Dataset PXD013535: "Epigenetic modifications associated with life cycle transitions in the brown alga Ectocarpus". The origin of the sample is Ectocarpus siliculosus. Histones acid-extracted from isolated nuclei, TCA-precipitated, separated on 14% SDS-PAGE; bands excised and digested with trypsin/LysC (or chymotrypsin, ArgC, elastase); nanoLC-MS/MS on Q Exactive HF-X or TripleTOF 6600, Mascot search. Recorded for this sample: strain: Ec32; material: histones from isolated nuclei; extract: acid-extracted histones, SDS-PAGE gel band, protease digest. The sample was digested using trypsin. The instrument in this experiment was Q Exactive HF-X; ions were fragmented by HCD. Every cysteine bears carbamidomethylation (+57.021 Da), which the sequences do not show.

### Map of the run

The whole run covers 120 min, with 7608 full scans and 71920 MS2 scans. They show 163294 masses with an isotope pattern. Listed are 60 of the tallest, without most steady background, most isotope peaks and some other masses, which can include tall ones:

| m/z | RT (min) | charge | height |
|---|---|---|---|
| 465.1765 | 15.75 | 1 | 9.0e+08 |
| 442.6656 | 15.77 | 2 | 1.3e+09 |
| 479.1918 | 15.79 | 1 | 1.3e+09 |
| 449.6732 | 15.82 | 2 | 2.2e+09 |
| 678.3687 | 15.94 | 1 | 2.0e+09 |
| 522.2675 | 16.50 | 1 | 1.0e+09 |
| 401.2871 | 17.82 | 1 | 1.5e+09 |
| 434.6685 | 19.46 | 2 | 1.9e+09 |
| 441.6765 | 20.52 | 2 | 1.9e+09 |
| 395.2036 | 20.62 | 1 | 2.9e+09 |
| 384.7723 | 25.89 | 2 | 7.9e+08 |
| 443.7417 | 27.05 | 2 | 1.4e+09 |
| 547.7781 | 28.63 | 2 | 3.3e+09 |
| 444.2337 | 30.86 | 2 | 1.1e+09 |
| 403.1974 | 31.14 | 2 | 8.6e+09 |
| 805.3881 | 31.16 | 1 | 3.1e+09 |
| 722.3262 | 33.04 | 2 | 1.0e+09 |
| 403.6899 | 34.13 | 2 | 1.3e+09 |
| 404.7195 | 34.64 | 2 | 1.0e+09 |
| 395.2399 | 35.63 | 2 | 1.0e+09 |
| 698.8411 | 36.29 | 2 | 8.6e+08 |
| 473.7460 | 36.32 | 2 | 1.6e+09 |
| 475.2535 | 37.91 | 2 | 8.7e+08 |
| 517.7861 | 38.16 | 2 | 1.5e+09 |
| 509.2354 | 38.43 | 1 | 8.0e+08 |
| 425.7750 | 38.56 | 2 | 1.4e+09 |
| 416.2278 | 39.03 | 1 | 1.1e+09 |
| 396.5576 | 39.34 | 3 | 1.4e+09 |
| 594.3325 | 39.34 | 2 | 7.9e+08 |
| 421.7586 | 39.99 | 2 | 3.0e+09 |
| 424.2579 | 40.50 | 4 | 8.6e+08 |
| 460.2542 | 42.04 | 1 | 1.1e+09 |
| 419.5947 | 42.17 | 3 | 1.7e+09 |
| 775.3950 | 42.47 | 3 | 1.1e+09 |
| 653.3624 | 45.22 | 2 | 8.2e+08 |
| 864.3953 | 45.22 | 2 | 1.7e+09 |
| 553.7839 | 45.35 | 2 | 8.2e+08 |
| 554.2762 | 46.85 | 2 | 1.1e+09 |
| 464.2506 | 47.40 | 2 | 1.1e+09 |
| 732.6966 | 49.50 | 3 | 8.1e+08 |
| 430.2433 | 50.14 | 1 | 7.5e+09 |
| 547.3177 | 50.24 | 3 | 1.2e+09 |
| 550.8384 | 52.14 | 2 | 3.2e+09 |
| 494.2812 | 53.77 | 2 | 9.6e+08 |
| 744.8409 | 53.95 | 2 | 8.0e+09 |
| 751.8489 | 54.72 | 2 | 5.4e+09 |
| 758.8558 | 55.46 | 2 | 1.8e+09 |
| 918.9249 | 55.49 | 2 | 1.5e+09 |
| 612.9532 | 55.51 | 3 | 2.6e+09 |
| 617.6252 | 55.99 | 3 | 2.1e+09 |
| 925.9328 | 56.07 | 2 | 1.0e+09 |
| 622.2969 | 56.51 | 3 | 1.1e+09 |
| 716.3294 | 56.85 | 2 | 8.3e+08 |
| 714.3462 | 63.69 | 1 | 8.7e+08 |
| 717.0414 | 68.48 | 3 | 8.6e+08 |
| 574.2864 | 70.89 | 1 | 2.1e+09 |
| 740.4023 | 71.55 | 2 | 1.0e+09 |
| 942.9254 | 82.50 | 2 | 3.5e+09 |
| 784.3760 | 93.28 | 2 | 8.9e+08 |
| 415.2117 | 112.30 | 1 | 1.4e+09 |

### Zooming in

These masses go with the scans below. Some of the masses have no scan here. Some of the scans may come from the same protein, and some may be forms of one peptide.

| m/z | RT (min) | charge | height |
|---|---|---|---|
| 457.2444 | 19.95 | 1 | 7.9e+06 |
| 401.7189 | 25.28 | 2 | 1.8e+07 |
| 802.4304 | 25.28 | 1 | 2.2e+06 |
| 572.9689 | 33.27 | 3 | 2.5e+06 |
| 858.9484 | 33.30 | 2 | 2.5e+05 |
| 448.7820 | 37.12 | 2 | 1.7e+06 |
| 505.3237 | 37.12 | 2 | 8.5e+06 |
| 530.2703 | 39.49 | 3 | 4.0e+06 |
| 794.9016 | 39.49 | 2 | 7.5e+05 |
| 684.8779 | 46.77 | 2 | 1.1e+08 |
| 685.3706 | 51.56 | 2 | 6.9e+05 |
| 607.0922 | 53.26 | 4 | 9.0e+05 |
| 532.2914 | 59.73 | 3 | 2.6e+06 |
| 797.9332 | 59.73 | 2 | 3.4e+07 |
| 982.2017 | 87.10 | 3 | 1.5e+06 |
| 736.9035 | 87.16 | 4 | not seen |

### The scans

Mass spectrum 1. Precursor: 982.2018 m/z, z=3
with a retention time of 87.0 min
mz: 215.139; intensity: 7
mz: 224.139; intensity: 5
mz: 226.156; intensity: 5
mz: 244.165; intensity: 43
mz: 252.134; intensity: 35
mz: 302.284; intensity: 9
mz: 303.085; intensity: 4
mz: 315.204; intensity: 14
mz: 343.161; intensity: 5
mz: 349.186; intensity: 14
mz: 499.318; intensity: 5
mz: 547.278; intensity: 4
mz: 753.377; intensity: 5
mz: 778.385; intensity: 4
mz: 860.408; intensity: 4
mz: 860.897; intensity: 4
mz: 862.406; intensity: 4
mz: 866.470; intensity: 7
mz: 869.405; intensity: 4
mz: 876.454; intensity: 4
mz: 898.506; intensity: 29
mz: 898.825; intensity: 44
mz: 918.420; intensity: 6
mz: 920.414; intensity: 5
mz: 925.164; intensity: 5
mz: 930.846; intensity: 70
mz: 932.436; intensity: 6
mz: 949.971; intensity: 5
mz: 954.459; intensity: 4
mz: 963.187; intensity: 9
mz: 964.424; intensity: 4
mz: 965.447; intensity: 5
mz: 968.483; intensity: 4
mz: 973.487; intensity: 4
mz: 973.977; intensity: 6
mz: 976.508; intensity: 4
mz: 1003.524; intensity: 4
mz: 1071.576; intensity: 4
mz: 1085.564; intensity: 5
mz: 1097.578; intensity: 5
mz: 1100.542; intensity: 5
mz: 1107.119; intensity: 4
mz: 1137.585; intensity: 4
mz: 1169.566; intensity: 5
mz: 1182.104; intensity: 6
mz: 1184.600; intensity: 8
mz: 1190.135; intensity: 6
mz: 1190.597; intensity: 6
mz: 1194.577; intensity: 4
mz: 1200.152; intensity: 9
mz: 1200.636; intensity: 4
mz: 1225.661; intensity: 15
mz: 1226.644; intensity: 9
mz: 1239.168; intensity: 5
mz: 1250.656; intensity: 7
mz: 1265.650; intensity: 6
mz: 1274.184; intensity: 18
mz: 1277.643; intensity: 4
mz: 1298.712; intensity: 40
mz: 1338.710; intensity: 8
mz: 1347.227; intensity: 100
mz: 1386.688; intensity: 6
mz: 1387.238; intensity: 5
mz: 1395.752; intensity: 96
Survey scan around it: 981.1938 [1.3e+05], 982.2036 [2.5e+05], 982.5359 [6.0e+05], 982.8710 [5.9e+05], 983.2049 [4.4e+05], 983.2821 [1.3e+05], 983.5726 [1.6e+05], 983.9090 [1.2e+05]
ID: GPPPPTGEAQYVILRAIGGEVGNTAALAPK, fairly high
Protein: 60S ribosomal protein L12 (Esi_0194_0014, D7FPM0)
Assignments:
| m/z | ion |
|---|---|
| 244.17 | y_2 |
| 315.20 | y_3 |
| 499.32 | y_5 |
| 1298.71 | y_26^2 |
| 1347.23 | y_27^2 |
| 1395.75 | y_28^2 |
| 963.19 | y_29^3 |
| 252.13 | b_3 |
| 349.19 | b_4 |
| 547.28 | b_6 |
| 932.44 | b_10 |
| 1194.58 | b_12 |
| 1137.59 | b_23^2 |
| 226.16 | y_2-18 |
| 1338.71 | y_27-17^2 |
| 1387.24 | y_28-17^2 |
| 1071.58 | b_22-18^2 |
| 1250.66 | b_26-17^2 |
| 224.14 | a_3 |
| 976.51 | p-17^3 |
| 343.16 | GGEV internal |

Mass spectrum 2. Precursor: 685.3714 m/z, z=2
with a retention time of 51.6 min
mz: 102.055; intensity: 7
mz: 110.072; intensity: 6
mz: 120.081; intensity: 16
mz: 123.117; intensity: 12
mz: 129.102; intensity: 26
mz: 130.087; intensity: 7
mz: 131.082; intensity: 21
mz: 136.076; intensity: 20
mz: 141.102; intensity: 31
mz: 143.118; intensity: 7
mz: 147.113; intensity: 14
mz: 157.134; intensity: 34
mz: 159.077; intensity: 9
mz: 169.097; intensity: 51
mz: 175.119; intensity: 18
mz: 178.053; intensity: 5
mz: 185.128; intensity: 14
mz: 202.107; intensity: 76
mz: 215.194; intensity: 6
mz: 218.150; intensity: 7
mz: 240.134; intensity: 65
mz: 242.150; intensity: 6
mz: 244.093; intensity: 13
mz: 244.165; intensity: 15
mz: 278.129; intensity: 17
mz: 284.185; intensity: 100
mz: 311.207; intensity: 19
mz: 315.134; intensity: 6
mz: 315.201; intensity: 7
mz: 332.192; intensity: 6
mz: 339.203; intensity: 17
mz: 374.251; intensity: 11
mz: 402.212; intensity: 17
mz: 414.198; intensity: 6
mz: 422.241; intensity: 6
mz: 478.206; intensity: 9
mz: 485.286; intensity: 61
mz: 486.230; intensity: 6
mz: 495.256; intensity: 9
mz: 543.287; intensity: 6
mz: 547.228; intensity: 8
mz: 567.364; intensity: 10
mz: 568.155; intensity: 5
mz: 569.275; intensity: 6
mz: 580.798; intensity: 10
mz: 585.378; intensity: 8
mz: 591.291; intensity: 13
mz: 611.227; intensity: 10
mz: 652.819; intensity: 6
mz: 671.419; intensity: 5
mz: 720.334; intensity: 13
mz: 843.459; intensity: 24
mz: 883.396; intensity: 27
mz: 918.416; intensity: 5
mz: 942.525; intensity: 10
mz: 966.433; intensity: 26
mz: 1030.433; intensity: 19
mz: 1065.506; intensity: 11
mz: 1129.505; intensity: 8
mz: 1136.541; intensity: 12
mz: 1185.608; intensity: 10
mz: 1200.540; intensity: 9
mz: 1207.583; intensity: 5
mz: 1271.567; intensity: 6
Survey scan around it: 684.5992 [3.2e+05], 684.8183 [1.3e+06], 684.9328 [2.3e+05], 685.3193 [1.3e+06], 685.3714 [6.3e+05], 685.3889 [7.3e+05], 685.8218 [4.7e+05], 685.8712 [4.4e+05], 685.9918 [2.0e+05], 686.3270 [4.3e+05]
ID: AIGGEVGN[+0.9840]TAALAPK, fairly high
Protein: 60S ribosomal protein L12 (Esi_0194_0014, D7FPM0)
Assignments:
| m/z | ion |
|---|---|
| 147.11 | y_1 |
| 244.17 | y_2 |
| 315.20 | y_3 |
| 843.46 | y_9 |
| 942.53 | y_10 |
| 1185.61 | y_13 |
| 185.13 | b_2 |
| 242.15 | b_3 |
| 129.10 | y_1-18 |
| 130.09 | y_1-17 |
| 157.13 | a_2 |
| 102.06 | imm(E) |

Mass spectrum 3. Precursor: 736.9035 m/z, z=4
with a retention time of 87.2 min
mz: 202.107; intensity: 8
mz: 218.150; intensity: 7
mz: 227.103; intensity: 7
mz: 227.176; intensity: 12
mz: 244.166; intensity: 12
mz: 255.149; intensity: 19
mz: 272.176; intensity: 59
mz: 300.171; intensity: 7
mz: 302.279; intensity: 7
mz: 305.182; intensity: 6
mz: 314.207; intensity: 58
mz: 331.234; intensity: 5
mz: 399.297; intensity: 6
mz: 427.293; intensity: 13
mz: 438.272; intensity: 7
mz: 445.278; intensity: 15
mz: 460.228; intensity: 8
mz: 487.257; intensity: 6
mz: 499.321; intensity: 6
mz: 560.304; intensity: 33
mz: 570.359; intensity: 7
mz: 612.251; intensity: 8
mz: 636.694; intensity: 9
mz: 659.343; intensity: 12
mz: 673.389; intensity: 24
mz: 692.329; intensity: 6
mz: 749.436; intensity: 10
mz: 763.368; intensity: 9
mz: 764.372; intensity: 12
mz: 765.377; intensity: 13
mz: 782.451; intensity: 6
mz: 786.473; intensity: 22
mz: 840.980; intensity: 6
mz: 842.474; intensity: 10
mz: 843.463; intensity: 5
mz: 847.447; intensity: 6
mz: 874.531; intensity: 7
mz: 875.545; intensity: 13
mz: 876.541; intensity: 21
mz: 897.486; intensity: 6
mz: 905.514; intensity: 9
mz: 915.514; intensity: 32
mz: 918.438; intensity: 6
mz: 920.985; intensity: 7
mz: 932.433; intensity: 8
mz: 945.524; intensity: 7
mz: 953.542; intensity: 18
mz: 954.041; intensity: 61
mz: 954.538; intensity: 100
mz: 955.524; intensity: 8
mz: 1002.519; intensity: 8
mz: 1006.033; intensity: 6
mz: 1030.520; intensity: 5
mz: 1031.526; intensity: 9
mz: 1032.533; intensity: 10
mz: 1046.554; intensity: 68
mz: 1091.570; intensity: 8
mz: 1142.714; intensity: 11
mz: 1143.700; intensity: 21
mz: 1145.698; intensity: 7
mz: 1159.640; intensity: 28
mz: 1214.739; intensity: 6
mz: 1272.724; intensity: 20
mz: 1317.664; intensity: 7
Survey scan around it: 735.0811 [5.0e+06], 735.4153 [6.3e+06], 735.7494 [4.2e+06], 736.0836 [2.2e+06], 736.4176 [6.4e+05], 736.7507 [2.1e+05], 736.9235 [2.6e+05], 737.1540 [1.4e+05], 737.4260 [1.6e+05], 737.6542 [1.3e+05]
Same neutral mass as scan 1, at another charge and at about the same time. Recurring here: scan 1's b_10, y_2 and y_5.
ID: GPPPPTGEAQYVILRAIGGEVGNTAALAPK, low
Protein: 60S ribosomal protein L12 (Esi_0194_0014, D7FPM0), if the peptide is right
Assignments:
| m/z | ion |
|---|---|
| 244.17 | y_2 |
| 499.32 | y_5 |
| 570.36 | y_6 |
| 842.47 | y_9 |
| 932.43 | b_10 |
| 1002.52 | b_20^2 |

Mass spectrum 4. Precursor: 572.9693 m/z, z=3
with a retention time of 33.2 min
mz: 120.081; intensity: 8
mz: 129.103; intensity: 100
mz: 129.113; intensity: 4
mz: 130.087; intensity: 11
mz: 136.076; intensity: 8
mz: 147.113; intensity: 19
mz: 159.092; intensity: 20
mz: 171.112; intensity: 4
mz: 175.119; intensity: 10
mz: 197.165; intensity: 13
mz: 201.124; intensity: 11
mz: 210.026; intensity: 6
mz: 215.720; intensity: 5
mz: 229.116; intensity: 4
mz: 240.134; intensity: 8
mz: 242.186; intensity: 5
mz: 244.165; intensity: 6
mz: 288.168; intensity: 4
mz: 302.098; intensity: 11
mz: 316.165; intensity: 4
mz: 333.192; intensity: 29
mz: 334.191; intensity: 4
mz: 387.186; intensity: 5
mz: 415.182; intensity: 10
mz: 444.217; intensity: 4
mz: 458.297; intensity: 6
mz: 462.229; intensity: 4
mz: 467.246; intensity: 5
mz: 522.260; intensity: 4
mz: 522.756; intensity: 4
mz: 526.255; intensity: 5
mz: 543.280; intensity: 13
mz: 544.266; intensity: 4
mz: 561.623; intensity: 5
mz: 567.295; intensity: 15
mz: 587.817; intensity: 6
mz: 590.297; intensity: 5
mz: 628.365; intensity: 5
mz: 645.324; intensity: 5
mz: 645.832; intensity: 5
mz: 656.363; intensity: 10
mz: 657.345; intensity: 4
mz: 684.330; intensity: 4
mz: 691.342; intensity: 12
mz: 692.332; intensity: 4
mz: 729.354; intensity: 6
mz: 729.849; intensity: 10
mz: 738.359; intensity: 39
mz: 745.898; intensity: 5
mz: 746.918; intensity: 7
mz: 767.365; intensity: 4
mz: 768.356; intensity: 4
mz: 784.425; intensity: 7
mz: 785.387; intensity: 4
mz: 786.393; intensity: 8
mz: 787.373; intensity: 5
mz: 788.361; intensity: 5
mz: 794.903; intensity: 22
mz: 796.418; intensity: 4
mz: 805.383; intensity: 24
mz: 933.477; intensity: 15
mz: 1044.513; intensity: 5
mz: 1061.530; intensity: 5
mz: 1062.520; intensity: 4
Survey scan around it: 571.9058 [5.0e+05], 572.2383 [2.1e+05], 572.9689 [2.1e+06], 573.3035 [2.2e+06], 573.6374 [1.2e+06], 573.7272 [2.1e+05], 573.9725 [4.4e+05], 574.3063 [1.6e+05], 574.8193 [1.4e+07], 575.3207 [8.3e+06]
ID: KIGEDIQKNTQEWK, high
Protein: 60S ribosomal protein L12 (Esi_0194_0014, D7FPM0)
Assignments:
| m/z | ion |
|---|---|
| 147.11 | y_1 |
| 333.19 | y_2 |
| 462.23 | y_3 |
| 590.30 | y_4 |
| 691.34 | y_5 |
| 805.38 | y_6 |
| 933.48 | y_7 |
| 467.25 | y_7^2 |
| 1061.53 | y_8 |
| 587.82 | y_9^2 |
| 645.32 | y_10^2 |
| 738.36 | y_12^2 |
| 794.90 | y_13^2 |
| 242.19 | b_2 |
| 543.28 | b_5 |
| 656.36 | b_6 |
| 784.43 | b_7 |
| 129.10 | y_1-18 |
| 130.09 | y_1-17 |
| 316.17 | y_2-17 |
| 444.22 | y_3-18 |
| 787.37 | y_6-18 |
| 788.36 | y_6-17 |
| 1044.51 | y_8-17 |
| 522.26 | y_8-18^2 |
| 522.76 | y_8-17^2 |
| 729.35 | y_12-18^2 |
| 729.85 | y_12-17^2 |
| 786.39 | y_13-17^2 |
| 526.26 | b_5-17 |
| 684.33 | b_12-17^2 |
| 628.37 | a_6 |
| 567.30 | p-17^3 |
| 171.11 | IG internal |
| 201.12 | DI-28 internal |
| 229.12 | DI internal |
| 302.10 | GED internal |
| 415.18 | IGED internal |
| 159.09 | imm(W) |
| 645.83 | y_10^2+i |

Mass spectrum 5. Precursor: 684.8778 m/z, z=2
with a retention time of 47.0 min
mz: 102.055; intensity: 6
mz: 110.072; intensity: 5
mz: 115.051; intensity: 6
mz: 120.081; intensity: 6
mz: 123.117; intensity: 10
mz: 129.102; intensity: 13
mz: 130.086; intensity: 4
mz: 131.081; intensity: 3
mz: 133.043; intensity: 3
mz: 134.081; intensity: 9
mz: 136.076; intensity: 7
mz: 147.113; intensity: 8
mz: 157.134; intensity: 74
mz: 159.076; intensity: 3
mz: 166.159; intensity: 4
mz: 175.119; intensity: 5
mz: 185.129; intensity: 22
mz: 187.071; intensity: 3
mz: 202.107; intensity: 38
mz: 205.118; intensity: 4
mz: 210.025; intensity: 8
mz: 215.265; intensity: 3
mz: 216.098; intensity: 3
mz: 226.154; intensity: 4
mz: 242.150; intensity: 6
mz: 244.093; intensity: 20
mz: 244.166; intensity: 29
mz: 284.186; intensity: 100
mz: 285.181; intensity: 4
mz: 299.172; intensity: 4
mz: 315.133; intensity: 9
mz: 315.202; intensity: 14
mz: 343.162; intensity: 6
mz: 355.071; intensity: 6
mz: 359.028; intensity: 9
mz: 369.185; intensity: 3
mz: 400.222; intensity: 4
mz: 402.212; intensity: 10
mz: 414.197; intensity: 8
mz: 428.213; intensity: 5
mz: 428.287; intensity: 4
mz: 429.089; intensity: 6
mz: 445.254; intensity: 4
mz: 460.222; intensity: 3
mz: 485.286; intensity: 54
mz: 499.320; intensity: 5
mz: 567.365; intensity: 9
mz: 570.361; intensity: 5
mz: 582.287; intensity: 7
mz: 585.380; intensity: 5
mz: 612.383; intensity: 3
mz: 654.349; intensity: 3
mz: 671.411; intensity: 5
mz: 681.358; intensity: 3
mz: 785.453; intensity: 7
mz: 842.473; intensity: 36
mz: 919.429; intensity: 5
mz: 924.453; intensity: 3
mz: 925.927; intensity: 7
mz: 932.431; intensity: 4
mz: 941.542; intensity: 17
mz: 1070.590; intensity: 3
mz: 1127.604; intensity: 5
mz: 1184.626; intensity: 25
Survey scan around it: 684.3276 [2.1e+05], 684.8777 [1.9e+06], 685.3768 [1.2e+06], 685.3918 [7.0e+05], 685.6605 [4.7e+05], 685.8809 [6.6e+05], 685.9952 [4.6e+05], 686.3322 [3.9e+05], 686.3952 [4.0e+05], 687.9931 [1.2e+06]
Compared with scan 2, this peptide measures about 0.99 Da lighter. Recurring here: that scan's b_2, b_3, y_1, y_2 and y_3. Moved by the same mass: scan 2's y_9 to 842.47, y_10 to 941.54, y_13 to 1184.63.
ID: AIGGEVGNTAALAPK, high
Protein: 60S ribosomal protein L12 (Esi_0194_0014, D7FPM0)
Assignments:
| m/z | ion |
|---|---|
| 147.11 | y_1 |
| 244.17 | y_2 |
| 315.20 | y_3 |
| 428.29 | y_4 |
| 499.32 | y_5 |
| 570.36 | y_6 |
| 671.41 | y_7 |
| 785.45 | y_8 |
| 842.47 | y_9 |
| 941.54 | y_10 |
| 1070.59 | y_11 |
| 1127.60 | y_12 |
| 1184.63 | y_13 |
| 185.13 | b_2 |
| 242.15 | b_3 |
| 299.17 | b_4 |
| 428.21 | b_5 |
| 129.10 | y_1-18 |
| 130.09 | y_1-17 |
| 226.15 | y_2-18 |
| 157.13 | a_2 |
| 400.22 | a_5 |
| 244.09 | GGE internal |
| 343.16 | GGEV internal |
| 102.06 | imm(E) |

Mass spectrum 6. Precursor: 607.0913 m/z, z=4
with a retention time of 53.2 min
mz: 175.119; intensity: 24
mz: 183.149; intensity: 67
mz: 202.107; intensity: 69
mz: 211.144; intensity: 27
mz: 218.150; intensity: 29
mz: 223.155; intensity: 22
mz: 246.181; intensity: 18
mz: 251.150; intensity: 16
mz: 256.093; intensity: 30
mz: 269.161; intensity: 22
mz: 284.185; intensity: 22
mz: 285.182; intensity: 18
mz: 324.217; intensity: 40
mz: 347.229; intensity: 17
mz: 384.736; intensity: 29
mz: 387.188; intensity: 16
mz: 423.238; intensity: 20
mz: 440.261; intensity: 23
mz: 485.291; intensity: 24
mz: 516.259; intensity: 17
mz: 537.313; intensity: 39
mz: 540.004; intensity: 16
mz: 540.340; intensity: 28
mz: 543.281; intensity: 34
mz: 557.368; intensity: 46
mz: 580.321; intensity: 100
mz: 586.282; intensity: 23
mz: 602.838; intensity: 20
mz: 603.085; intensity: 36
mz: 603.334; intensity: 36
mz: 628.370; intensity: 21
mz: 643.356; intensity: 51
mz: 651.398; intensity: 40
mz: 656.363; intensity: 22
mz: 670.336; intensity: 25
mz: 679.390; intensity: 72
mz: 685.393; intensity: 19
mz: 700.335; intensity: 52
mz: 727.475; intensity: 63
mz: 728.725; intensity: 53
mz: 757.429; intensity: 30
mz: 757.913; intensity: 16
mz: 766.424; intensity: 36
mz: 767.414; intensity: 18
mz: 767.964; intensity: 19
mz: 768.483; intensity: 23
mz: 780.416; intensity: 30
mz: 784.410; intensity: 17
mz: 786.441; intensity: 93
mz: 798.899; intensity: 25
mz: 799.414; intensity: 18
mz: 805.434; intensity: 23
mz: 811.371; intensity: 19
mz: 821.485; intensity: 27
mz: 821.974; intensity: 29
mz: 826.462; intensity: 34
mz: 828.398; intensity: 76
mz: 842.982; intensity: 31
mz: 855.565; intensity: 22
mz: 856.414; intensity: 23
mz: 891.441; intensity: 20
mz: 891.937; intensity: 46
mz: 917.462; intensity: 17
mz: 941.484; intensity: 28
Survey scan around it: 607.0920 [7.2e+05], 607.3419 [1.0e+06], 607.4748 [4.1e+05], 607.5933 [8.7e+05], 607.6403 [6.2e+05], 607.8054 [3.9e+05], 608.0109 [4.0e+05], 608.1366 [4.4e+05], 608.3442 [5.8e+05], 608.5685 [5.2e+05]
Relative to scan 4, the neutral mass is about 708.45 Da heavier. Recurring here: scan 4's b_5, b_6 and b_7. Moved by the same mass, divided by the ion's charge: scan 4's y_1 to 855.57 (y_8 here), y_7^2 to 821.49 (y_14^2 here).
ID: KIGEDIQKNTQEWKGLPITVK, high
Protein: 60S ribosomal protein L12 (Esi_0194_0014, D7FPM0)
Assignments:
| m/z | ion |
|---|---|
| 246.18 | y_2 |
| 347.23 | y_3 |
| 557.37 | y_5 |
| 727.48 | y_7 |
| 855.57 | y_8 |
| 757.43 | y_13^2 |
| 821.49 | y_14^2 |
| 628.37 | y_16^3 |
| 728.73 | y_19^3 |
| 766.42 | y_20^3 |
| 543.28 | b_5 |
| 656.36 | b_6 |
| 784.41 | b_7 |
| 540.34 | y_5-17 |
| 602.84 | p-17^4 |
| 485.29 | WKGL internal |
| 603.09 | p-17^4+i |
| 603.33 | p-17^4+2i |

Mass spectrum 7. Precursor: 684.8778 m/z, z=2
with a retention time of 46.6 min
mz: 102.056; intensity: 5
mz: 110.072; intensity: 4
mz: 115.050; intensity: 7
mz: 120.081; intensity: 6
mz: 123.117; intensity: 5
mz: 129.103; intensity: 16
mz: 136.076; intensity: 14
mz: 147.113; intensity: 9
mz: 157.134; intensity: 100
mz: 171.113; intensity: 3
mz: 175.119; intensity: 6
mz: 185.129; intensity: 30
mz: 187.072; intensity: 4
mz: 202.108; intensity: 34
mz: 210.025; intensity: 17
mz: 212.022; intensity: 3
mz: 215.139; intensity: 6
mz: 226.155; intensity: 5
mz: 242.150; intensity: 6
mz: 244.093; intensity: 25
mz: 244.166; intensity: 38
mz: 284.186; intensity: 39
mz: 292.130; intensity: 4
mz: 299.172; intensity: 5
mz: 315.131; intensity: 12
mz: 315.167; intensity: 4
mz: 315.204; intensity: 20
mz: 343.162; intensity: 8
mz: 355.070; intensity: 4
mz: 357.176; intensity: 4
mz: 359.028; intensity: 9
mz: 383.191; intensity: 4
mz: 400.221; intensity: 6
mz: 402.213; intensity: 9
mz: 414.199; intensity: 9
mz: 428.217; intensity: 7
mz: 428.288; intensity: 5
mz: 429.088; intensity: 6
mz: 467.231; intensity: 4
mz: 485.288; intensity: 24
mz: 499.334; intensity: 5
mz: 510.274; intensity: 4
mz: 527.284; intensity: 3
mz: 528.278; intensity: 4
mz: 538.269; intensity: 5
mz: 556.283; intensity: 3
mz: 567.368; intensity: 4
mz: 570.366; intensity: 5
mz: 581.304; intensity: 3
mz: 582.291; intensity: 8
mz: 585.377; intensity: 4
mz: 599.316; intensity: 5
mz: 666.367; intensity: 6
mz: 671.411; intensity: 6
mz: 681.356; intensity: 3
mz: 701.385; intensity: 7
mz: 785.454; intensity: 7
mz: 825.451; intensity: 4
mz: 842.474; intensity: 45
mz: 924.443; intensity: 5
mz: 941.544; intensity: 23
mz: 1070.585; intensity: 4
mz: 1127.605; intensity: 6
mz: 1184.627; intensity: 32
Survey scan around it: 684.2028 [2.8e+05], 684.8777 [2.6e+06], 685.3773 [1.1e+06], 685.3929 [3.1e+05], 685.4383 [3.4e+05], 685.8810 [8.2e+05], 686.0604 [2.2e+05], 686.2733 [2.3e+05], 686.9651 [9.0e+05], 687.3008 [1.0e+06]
The same precursor as scan 5 and at about the same time. Recurring here: scan 5's y_6, y_7, y_8, y_9, y_10, y_11, y_12 and y_13.
ID: AIGGEVGNTAALAPK, high
Protein: 60S ribosomal protein L12 (Esi_0194_0014, D7FPM0)
Assignments:
| m/z | ion |
|---|---|
| 147.11 | y_1 |
| 244.17 | y_2 |
| 315.20 | y_3 |
| 428.29 | y_4 |
| 570.37 | y_6 |
| 671.41 | y_7 |
| 785.45 | y_8 |
| 842.47 | y_9 |
| 941.54 | y_10 |
| 1070.59 | y_11 |
| 1127.61 | y_12 |
| 1184.63 | y_13 |
| 185.13 | b_2 |
| 242.15 | b_3 |
| 299.17 | b_4 |
| 428.22 | b_5 |
| 527.28 | b_6 |
| 129.10 | y_1-18 |
| 226.16 | y_2-18 |
| 825.45 | y_9-17 |
| 924.44 | b_11-17 |
| 157.13 | a_2 |
| 400.22 | a_5 |
| 115.05 | GG internal |
| 171.11 | IG internal |
| 187.07 | GE internal |
| 244.09 | GGE internal |
| 343.16 | GGEV internal |
| 357.18 | IGGE internal |
| 102.06 | imm(E) |

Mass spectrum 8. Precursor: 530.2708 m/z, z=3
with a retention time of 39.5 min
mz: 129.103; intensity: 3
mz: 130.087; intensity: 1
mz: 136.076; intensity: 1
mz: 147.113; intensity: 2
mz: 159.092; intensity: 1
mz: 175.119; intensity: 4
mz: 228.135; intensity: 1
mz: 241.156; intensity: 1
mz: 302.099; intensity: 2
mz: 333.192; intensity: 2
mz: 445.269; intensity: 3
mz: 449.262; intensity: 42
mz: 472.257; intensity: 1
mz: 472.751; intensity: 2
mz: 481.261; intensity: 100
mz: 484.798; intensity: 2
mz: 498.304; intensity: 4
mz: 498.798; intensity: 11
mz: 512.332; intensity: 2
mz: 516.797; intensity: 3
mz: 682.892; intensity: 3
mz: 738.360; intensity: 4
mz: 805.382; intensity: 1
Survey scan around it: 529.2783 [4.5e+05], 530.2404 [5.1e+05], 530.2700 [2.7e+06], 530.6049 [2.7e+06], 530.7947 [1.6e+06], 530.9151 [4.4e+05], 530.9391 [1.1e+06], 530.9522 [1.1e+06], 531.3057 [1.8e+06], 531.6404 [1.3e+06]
Against scan 4, this peptide measures about 128.10 Da lighter. The peaks in common include scan 4's y_1, y_2, y_6 and y_12^2.
ID: IGEDIQKNTQEWK, fairly high
Protein: 60S ribosomal protein L12 (Esi_0194_0014, D7FPM0)
Assignments:
| m/z | ion |
|---|---|
| 147.11 | y_1 |
| 333.19 | y_2 |
| 805.38 | y_6 |
| 738.36 | y_12^2 |
| 129.10 | y_1-18 |
| 130.09 | y_1-17 |
| 159.09 | imm(W) |

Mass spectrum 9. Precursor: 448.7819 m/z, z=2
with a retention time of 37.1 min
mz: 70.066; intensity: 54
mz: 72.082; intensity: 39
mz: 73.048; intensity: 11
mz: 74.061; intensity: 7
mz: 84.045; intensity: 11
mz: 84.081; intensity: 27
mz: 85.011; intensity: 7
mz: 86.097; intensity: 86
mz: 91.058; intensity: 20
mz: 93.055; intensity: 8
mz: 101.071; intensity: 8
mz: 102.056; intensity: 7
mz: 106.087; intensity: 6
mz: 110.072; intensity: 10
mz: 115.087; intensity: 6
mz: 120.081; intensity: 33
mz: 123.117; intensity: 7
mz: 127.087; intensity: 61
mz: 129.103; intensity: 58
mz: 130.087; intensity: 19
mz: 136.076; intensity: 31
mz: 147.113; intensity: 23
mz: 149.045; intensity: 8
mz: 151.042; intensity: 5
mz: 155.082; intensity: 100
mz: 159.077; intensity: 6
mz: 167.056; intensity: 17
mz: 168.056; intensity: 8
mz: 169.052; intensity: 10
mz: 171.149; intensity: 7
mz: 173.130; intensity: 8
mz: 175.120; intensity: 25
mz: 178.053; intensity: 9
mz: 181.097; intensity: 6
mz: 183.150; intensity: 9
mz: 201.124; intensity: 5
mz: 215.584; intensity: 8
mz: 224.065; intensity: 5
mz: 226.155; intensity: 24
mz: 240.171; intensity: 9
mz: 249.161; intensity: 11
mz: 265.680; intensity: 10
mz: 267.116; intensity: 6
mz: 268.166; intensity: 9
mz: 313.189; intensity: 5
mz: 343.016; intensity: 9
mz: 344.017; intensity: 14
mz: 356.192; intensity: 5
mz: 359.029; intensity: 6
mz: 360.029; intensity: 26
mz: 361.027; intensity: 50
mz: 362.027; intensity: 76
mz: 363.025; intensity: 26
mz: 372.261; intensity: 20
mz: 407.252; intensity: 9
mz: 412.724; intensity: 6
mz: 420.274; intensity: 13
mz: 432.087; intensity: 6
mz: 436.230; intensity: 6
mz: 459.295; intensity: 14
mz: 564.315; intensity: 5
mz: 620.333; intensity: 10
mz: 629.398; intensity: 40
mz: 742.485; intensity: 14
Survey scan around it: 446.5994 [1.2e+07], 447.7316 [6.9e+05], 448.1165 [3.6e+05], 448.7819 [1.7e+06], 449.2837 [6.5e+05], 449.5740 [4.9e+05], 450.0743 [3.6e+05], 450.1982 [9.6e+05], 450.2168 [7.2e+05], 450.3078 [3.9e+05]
ID: GPLGLSPKK, high
Protein: 60S ribosomal protein L12 (Esi_0194_0014, D7FPM0)
Assignments:
| m/z | ion |
|---|---|
| 147.11 | y_1 |
| 372.26 | y_3 |
| 459.30 | y_4 |
| 629.40 | y_6 |
| 742.49 | y_7 |
| 420.27 | y_8^2 |
| 155.08 | b_2 |
| 268.17 | b_3 |
| 129.10 | y_1-18 |
| 130.09 | y_1-17 |
| 127.09 | a_2 |
| 240.17 | a_3 |
| 313.19 | SPK internal |
| 70.07 | imm(P) |
| 84.08 | imm(K-17) |
| 86.10 | imm(L/I) |

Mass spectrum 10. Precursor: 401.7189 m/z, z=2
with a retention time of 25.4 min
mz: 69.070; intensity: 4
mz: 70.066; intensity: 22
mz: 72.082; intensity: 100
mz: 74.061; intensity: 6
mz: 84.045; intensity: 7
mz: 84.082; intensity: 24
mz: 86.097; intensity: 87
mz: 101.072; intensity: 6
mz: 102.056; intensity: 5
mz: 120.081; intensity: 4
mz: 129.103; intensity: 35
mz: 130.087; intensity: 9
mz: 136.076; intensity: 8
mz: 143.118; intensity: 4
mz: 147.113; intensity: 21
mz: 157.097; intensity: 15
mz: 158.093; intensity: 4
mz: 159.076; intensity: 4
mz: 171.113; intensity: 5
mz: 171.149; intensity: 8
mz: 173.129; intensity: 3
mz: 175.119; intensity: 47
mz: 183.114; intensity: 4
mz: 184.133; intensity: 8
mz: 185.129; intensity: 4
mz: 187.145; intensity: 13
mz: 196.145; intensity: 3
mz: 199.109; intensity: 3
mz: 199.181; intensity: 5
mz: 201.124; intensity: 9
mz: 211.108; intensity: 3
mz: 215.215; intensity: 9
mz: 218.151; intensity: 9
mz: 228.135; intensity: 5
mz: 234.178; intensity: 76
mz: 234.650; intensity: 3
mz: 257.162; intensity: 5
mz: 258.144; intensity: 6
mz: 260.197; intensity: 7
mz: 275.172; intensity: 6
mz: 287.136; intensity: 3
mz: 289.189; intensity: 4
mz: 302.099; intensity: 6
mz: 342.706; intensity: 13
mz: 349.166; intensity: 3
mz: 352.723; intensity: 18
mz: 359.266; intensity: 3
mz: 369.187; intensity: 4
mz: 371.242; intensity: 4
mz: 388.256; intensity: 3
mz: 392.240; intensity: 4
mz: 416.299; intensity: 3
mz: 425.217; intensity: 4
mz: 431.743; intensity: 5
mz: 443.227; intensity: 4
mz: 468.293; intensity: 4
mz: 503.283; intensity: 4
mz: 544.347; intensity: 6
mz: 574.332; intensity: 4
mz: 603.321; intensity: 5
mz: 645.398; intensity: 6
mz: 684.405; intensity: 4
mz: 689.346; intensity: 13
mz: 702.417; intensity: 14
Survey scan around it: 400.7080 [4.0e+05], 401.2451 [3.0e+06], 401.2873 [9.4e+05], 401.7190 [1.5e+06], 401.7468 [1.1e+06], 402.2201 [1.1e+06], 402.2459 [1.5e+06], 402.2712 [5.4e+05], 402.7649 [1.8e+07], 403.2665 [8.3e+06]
ID: IGEDIQK, high
Protein: 60S ribosomal protein L12 (Esi_0194_0014, D7FPM0)
Assignments:
| m/z | ion |
|---|---|
| 147.11 | y_1 |
| 275.17 | y_2 |
| 388.26 | y_3 |
| 503.28 | y_4 |
| 689.35 | y_6 |
| 171.11 | b_2 |
| 129.10 | y_1-18 |
| 130.09 | y_1-17 |
| 257.16 | y_2-18 |
| 258.14 | y_2-17 |
| 143.12 | a_2 |
| 302.10 | GED internal |
| 84.05 | imm(E-18) |
| 84.08 | imm(K-17) |
| 86.10 | imm(L/I) |
| 101.07 | imm(Q) |
| 102.06 | imm(E) |
Likely also present: VGTGQVIK, charge 2, m/z 401.25; its peaks: b_2 157.10, y_2 260.20, y_3 359.27, b_5 443.23, y_5 544.35, y_6 645.40, y_7 702.42

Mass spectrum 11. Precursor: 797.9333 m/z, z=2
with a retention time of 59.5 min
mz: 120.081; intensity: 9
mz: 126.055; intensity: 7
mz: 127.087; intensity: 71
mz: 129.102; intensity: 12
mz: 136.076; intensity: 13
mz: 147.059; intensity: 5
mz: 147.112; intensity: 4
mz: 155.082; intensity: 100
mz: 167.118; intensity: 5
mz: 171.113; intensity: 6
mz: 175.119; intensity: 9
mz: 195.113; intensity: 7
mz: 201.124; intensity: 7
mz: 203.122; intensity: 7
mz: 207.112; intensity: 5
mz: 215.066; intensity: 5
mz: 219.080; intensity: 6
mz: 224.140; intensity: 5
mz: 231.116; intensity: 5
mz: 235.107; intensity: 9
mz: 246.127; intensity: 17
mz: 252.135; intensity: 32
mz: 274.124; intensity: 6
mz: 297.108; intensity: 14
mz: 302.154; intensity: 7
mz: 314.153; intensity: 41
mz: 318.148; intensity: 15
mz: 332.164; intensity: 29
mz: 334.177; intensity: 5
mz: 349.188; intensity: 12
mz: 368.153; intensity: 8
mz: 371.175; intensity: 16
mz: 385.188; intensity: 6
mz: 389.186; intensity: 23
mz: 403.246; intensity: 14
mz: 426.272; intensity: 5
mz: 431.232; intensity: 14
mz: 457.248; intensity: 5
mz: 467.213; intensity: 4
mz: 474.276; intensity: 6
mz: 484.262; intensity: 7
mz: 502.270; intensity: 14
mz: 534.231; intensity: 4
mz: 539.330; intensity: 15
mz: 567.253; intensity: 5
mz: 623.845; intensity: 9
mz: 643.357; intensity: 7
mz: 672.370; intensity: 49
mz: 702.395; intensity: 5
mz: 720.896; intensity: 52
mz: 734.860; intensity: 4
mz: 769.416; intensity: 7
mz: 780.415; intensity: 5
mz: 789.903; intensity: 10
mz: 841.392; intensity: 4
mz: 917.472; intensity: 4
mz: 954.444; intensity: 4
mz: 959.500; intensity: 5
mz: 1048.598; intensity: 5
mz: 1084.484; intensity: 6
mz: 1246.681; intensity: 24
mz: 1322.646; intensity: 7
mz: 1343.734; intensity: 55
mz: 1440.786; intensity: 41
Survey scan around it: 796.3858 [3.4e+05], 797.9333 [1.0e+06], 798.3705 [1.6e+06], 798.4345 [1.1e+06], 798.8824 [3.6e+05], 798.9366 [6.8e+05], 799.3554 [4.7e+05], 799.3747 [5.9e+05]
Against scan 1, this peptide measures about 1349.73 Da lighter. Shared peaks include that scan's b_3 and b_4. Moved by the same mass, divided by the ion's charge: scan 1's y_26^2 to 623.85 (y_11^2 here), y_27^2 to 672.37 (y_12^2 here), y_28^2 to 720.90 (y_13^2 here).
ID: GPPPPTGEAQYVILR, fairly high
Protein: 60S ribosomal protein L12 (Esi_0194_0014, D7FPM0)
Assignments:
| m/z | ion |
|---|---|
| 175.12 | y_1 |
| 1246.68 | y_11 |
| 623.85 | y_11^2 |
| 1343.73 | y_12 |
| 672.37 | y_12^2 |
| 1440.79 | y_13 |
| 720.90 | y_13^2 |
| 769.42 | y_14^2 |
| 155.08 | b_2 |
| 252.14 | b_3 |
| 349.19 | b_4 |
| 127.09 | a_2 |
| 224.14 | a_3 |
| 167.12 | PP-28 internal |
| 195.11 | PP internal |
| 136.08 | imm(Y) |

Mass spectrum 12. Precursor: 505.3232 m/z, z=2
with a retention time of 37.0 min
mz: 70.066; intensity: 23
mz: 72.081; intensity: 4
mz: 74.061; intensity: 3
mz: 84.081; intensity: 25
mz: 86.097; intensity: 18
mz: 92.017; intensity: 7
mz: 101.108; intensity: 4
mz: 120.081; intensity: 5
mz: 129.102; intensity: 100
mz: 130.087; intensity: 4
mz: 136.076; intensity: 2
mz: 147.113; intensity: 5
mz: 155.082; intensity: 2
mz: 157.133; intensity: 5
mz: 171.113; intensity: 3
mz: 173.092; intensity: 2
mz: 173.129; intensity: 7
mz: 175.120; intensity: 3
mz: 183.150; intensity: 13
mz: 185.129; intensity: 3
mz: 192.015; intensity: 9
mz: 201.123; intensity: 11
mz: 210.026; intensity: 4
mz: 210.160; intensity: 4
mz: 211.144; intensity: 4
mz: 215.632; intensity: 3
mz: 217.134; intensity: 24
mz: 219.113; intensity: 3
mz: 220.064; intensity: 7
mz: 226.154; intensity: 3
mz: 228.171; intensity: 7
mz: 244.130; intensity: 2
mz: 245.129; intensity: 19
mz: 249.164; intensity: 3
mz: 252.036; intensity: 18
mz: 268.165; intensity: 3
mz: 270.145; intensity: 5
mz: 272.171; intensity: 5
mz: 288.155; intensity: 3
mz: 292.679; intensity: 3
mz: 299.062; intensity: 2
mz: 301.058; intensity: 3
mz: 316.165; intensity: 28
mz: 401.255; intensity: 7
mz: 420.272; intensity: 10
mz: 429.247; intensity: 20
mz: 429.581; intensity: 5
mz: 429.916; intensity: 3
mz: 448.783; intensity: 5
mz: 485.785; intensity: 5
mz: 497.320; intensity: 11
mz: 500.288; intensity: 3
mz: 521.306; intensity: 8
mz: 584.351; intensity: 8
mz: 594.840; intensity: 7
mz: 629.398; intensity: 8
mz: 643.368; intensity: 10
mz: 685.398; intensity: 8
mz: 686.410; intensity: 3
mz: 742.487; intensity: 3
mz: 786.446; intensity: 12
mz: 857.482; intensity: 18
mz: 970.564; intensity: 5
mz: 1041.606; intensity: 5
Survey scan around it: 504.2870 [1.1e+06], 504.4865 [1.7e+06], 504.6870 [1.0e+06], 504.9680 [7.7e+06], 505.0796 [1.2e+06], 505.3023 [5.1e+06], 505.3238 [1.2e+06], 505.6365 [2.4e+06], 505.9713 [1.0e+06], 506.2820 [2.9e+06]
Relative to scan 9, the neutral mass is about 113.08 Da heavier. The two peak together, so the shorter may have broken off the longer in the ion source. The peaks in common include scan 9's y_1, y_6, y_7 and y_8^2. Moved by the same mass: scan 9's b_2 to 268.17 (b_3 here).
ID: LGPLGLSPKK, fairly high
Protein: 60S ribosomal protein L12 (Esi_0194_0014, D7FPM0)
Assignments:
| m/z | ion |
|---|---|
| 147.11 | y_1 |
| 629.40 | y_6 |
| 742.49 | y_7 |
| 420.27 | y_8^2 |
| 448.78 | y_9^2 |
| 171.11 | b_2 |
| 268.17 | b_3 |
| 129.10 | y_1-18 |
| 130.09 | y_1-17 |
| 70.07 | imm(P) |
| 84.08 | imm(K-17) |
| 86.10 | imm(L/I) |
| 101.11 | imm(K) |
Likely also present: KVPFAIATTSPKPR, charge 3, m/z 504.97; its peaks: y_1 175.12, b_2 228.17, y_2 272.17, y_4 497.32, y_5 584.35, y_6 685.40, y_7 786.45, y_8 857.48, y_9 970.56, y_10 1041.61

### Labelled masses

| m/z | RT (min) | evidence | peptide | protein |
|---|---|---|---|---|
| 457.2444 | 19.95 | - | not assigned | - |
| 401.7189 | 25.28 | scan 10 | IGEDIQK | 60S ribosomal protein L12 (D7FPM0) |
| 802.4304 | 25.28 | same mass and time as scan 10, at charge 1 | IGEDIQK | 60S ribosomal protein L12 (D7FPM0) |
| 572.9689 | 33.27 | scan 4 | KIGEDIQKNTQEWK | 60S ribosomal protein L12 (D7FPM0) |
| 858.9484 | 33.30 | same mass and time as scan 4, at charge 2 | KIGEDIQKNTQEWK | 60S ribosomal protein L12 (D7FPM0) |
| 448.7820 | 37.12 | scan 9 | GPLGLSPKK | 60S ribosomal protein L12 (D7FPM0) |
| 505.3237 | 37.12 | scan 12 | LGPLGLSPKK | 60S ribosomal protein L12 (D7FPM0) |
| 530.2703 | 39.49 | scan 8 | IGEDIQKNTQEWK | 60S ribosomal protein L12 (D7FPM0) |
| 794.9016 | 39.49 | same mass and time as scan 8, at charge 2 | IGEDIQKNTQEWK | 60S ribosomal protein L12 (D7FPM0) |
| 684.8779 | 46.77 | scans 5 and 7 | AIGGEVGNTAALAPK | 60S ribosomal protein L12 (D7FPM0) |
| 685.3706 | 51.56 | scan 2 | AIGGEVGN[+0.9840]TAALAPK | 60S ribosomal protein L12 (D7FPM0) |
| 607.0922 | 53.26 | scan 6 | KIGEDIQKNTQEWKGLPITVK | 60S ribosomal protein L12 (D7FPM0) |
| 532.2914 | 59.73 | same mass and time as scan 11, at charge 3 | GPPPPTGEAQYVILR | 60S ribosomal protein L12 (D7FPM0) |
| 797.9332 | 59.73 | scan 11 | GPPPPTGEAQYVILR | 60S ribosomal protein L12 (D7FPM0) |
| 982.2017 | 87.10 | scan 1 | GPPPPTGEAQYVILRAIGGEVGNTAALAPK | 60S ribosomal protein L12 (D7FPM0) |
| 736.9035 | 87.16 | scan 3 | GPPPPTGEAQYVILRAIGGEVGNTAALAPK (uncertain) | 60S ribosomal protein L12 (D7FPM0), if the peptide is right |

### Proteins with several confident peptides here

- Scans 1, 2, 4, 5, 6, 7, 8, 9, 10, 11 and 12: 9 peptides of 60S ribosomal protein L12 (Esi_0194_0014, D7FPM0). These scans cover residues 2-61 of its 165 residues. Scan 3 may belong here too.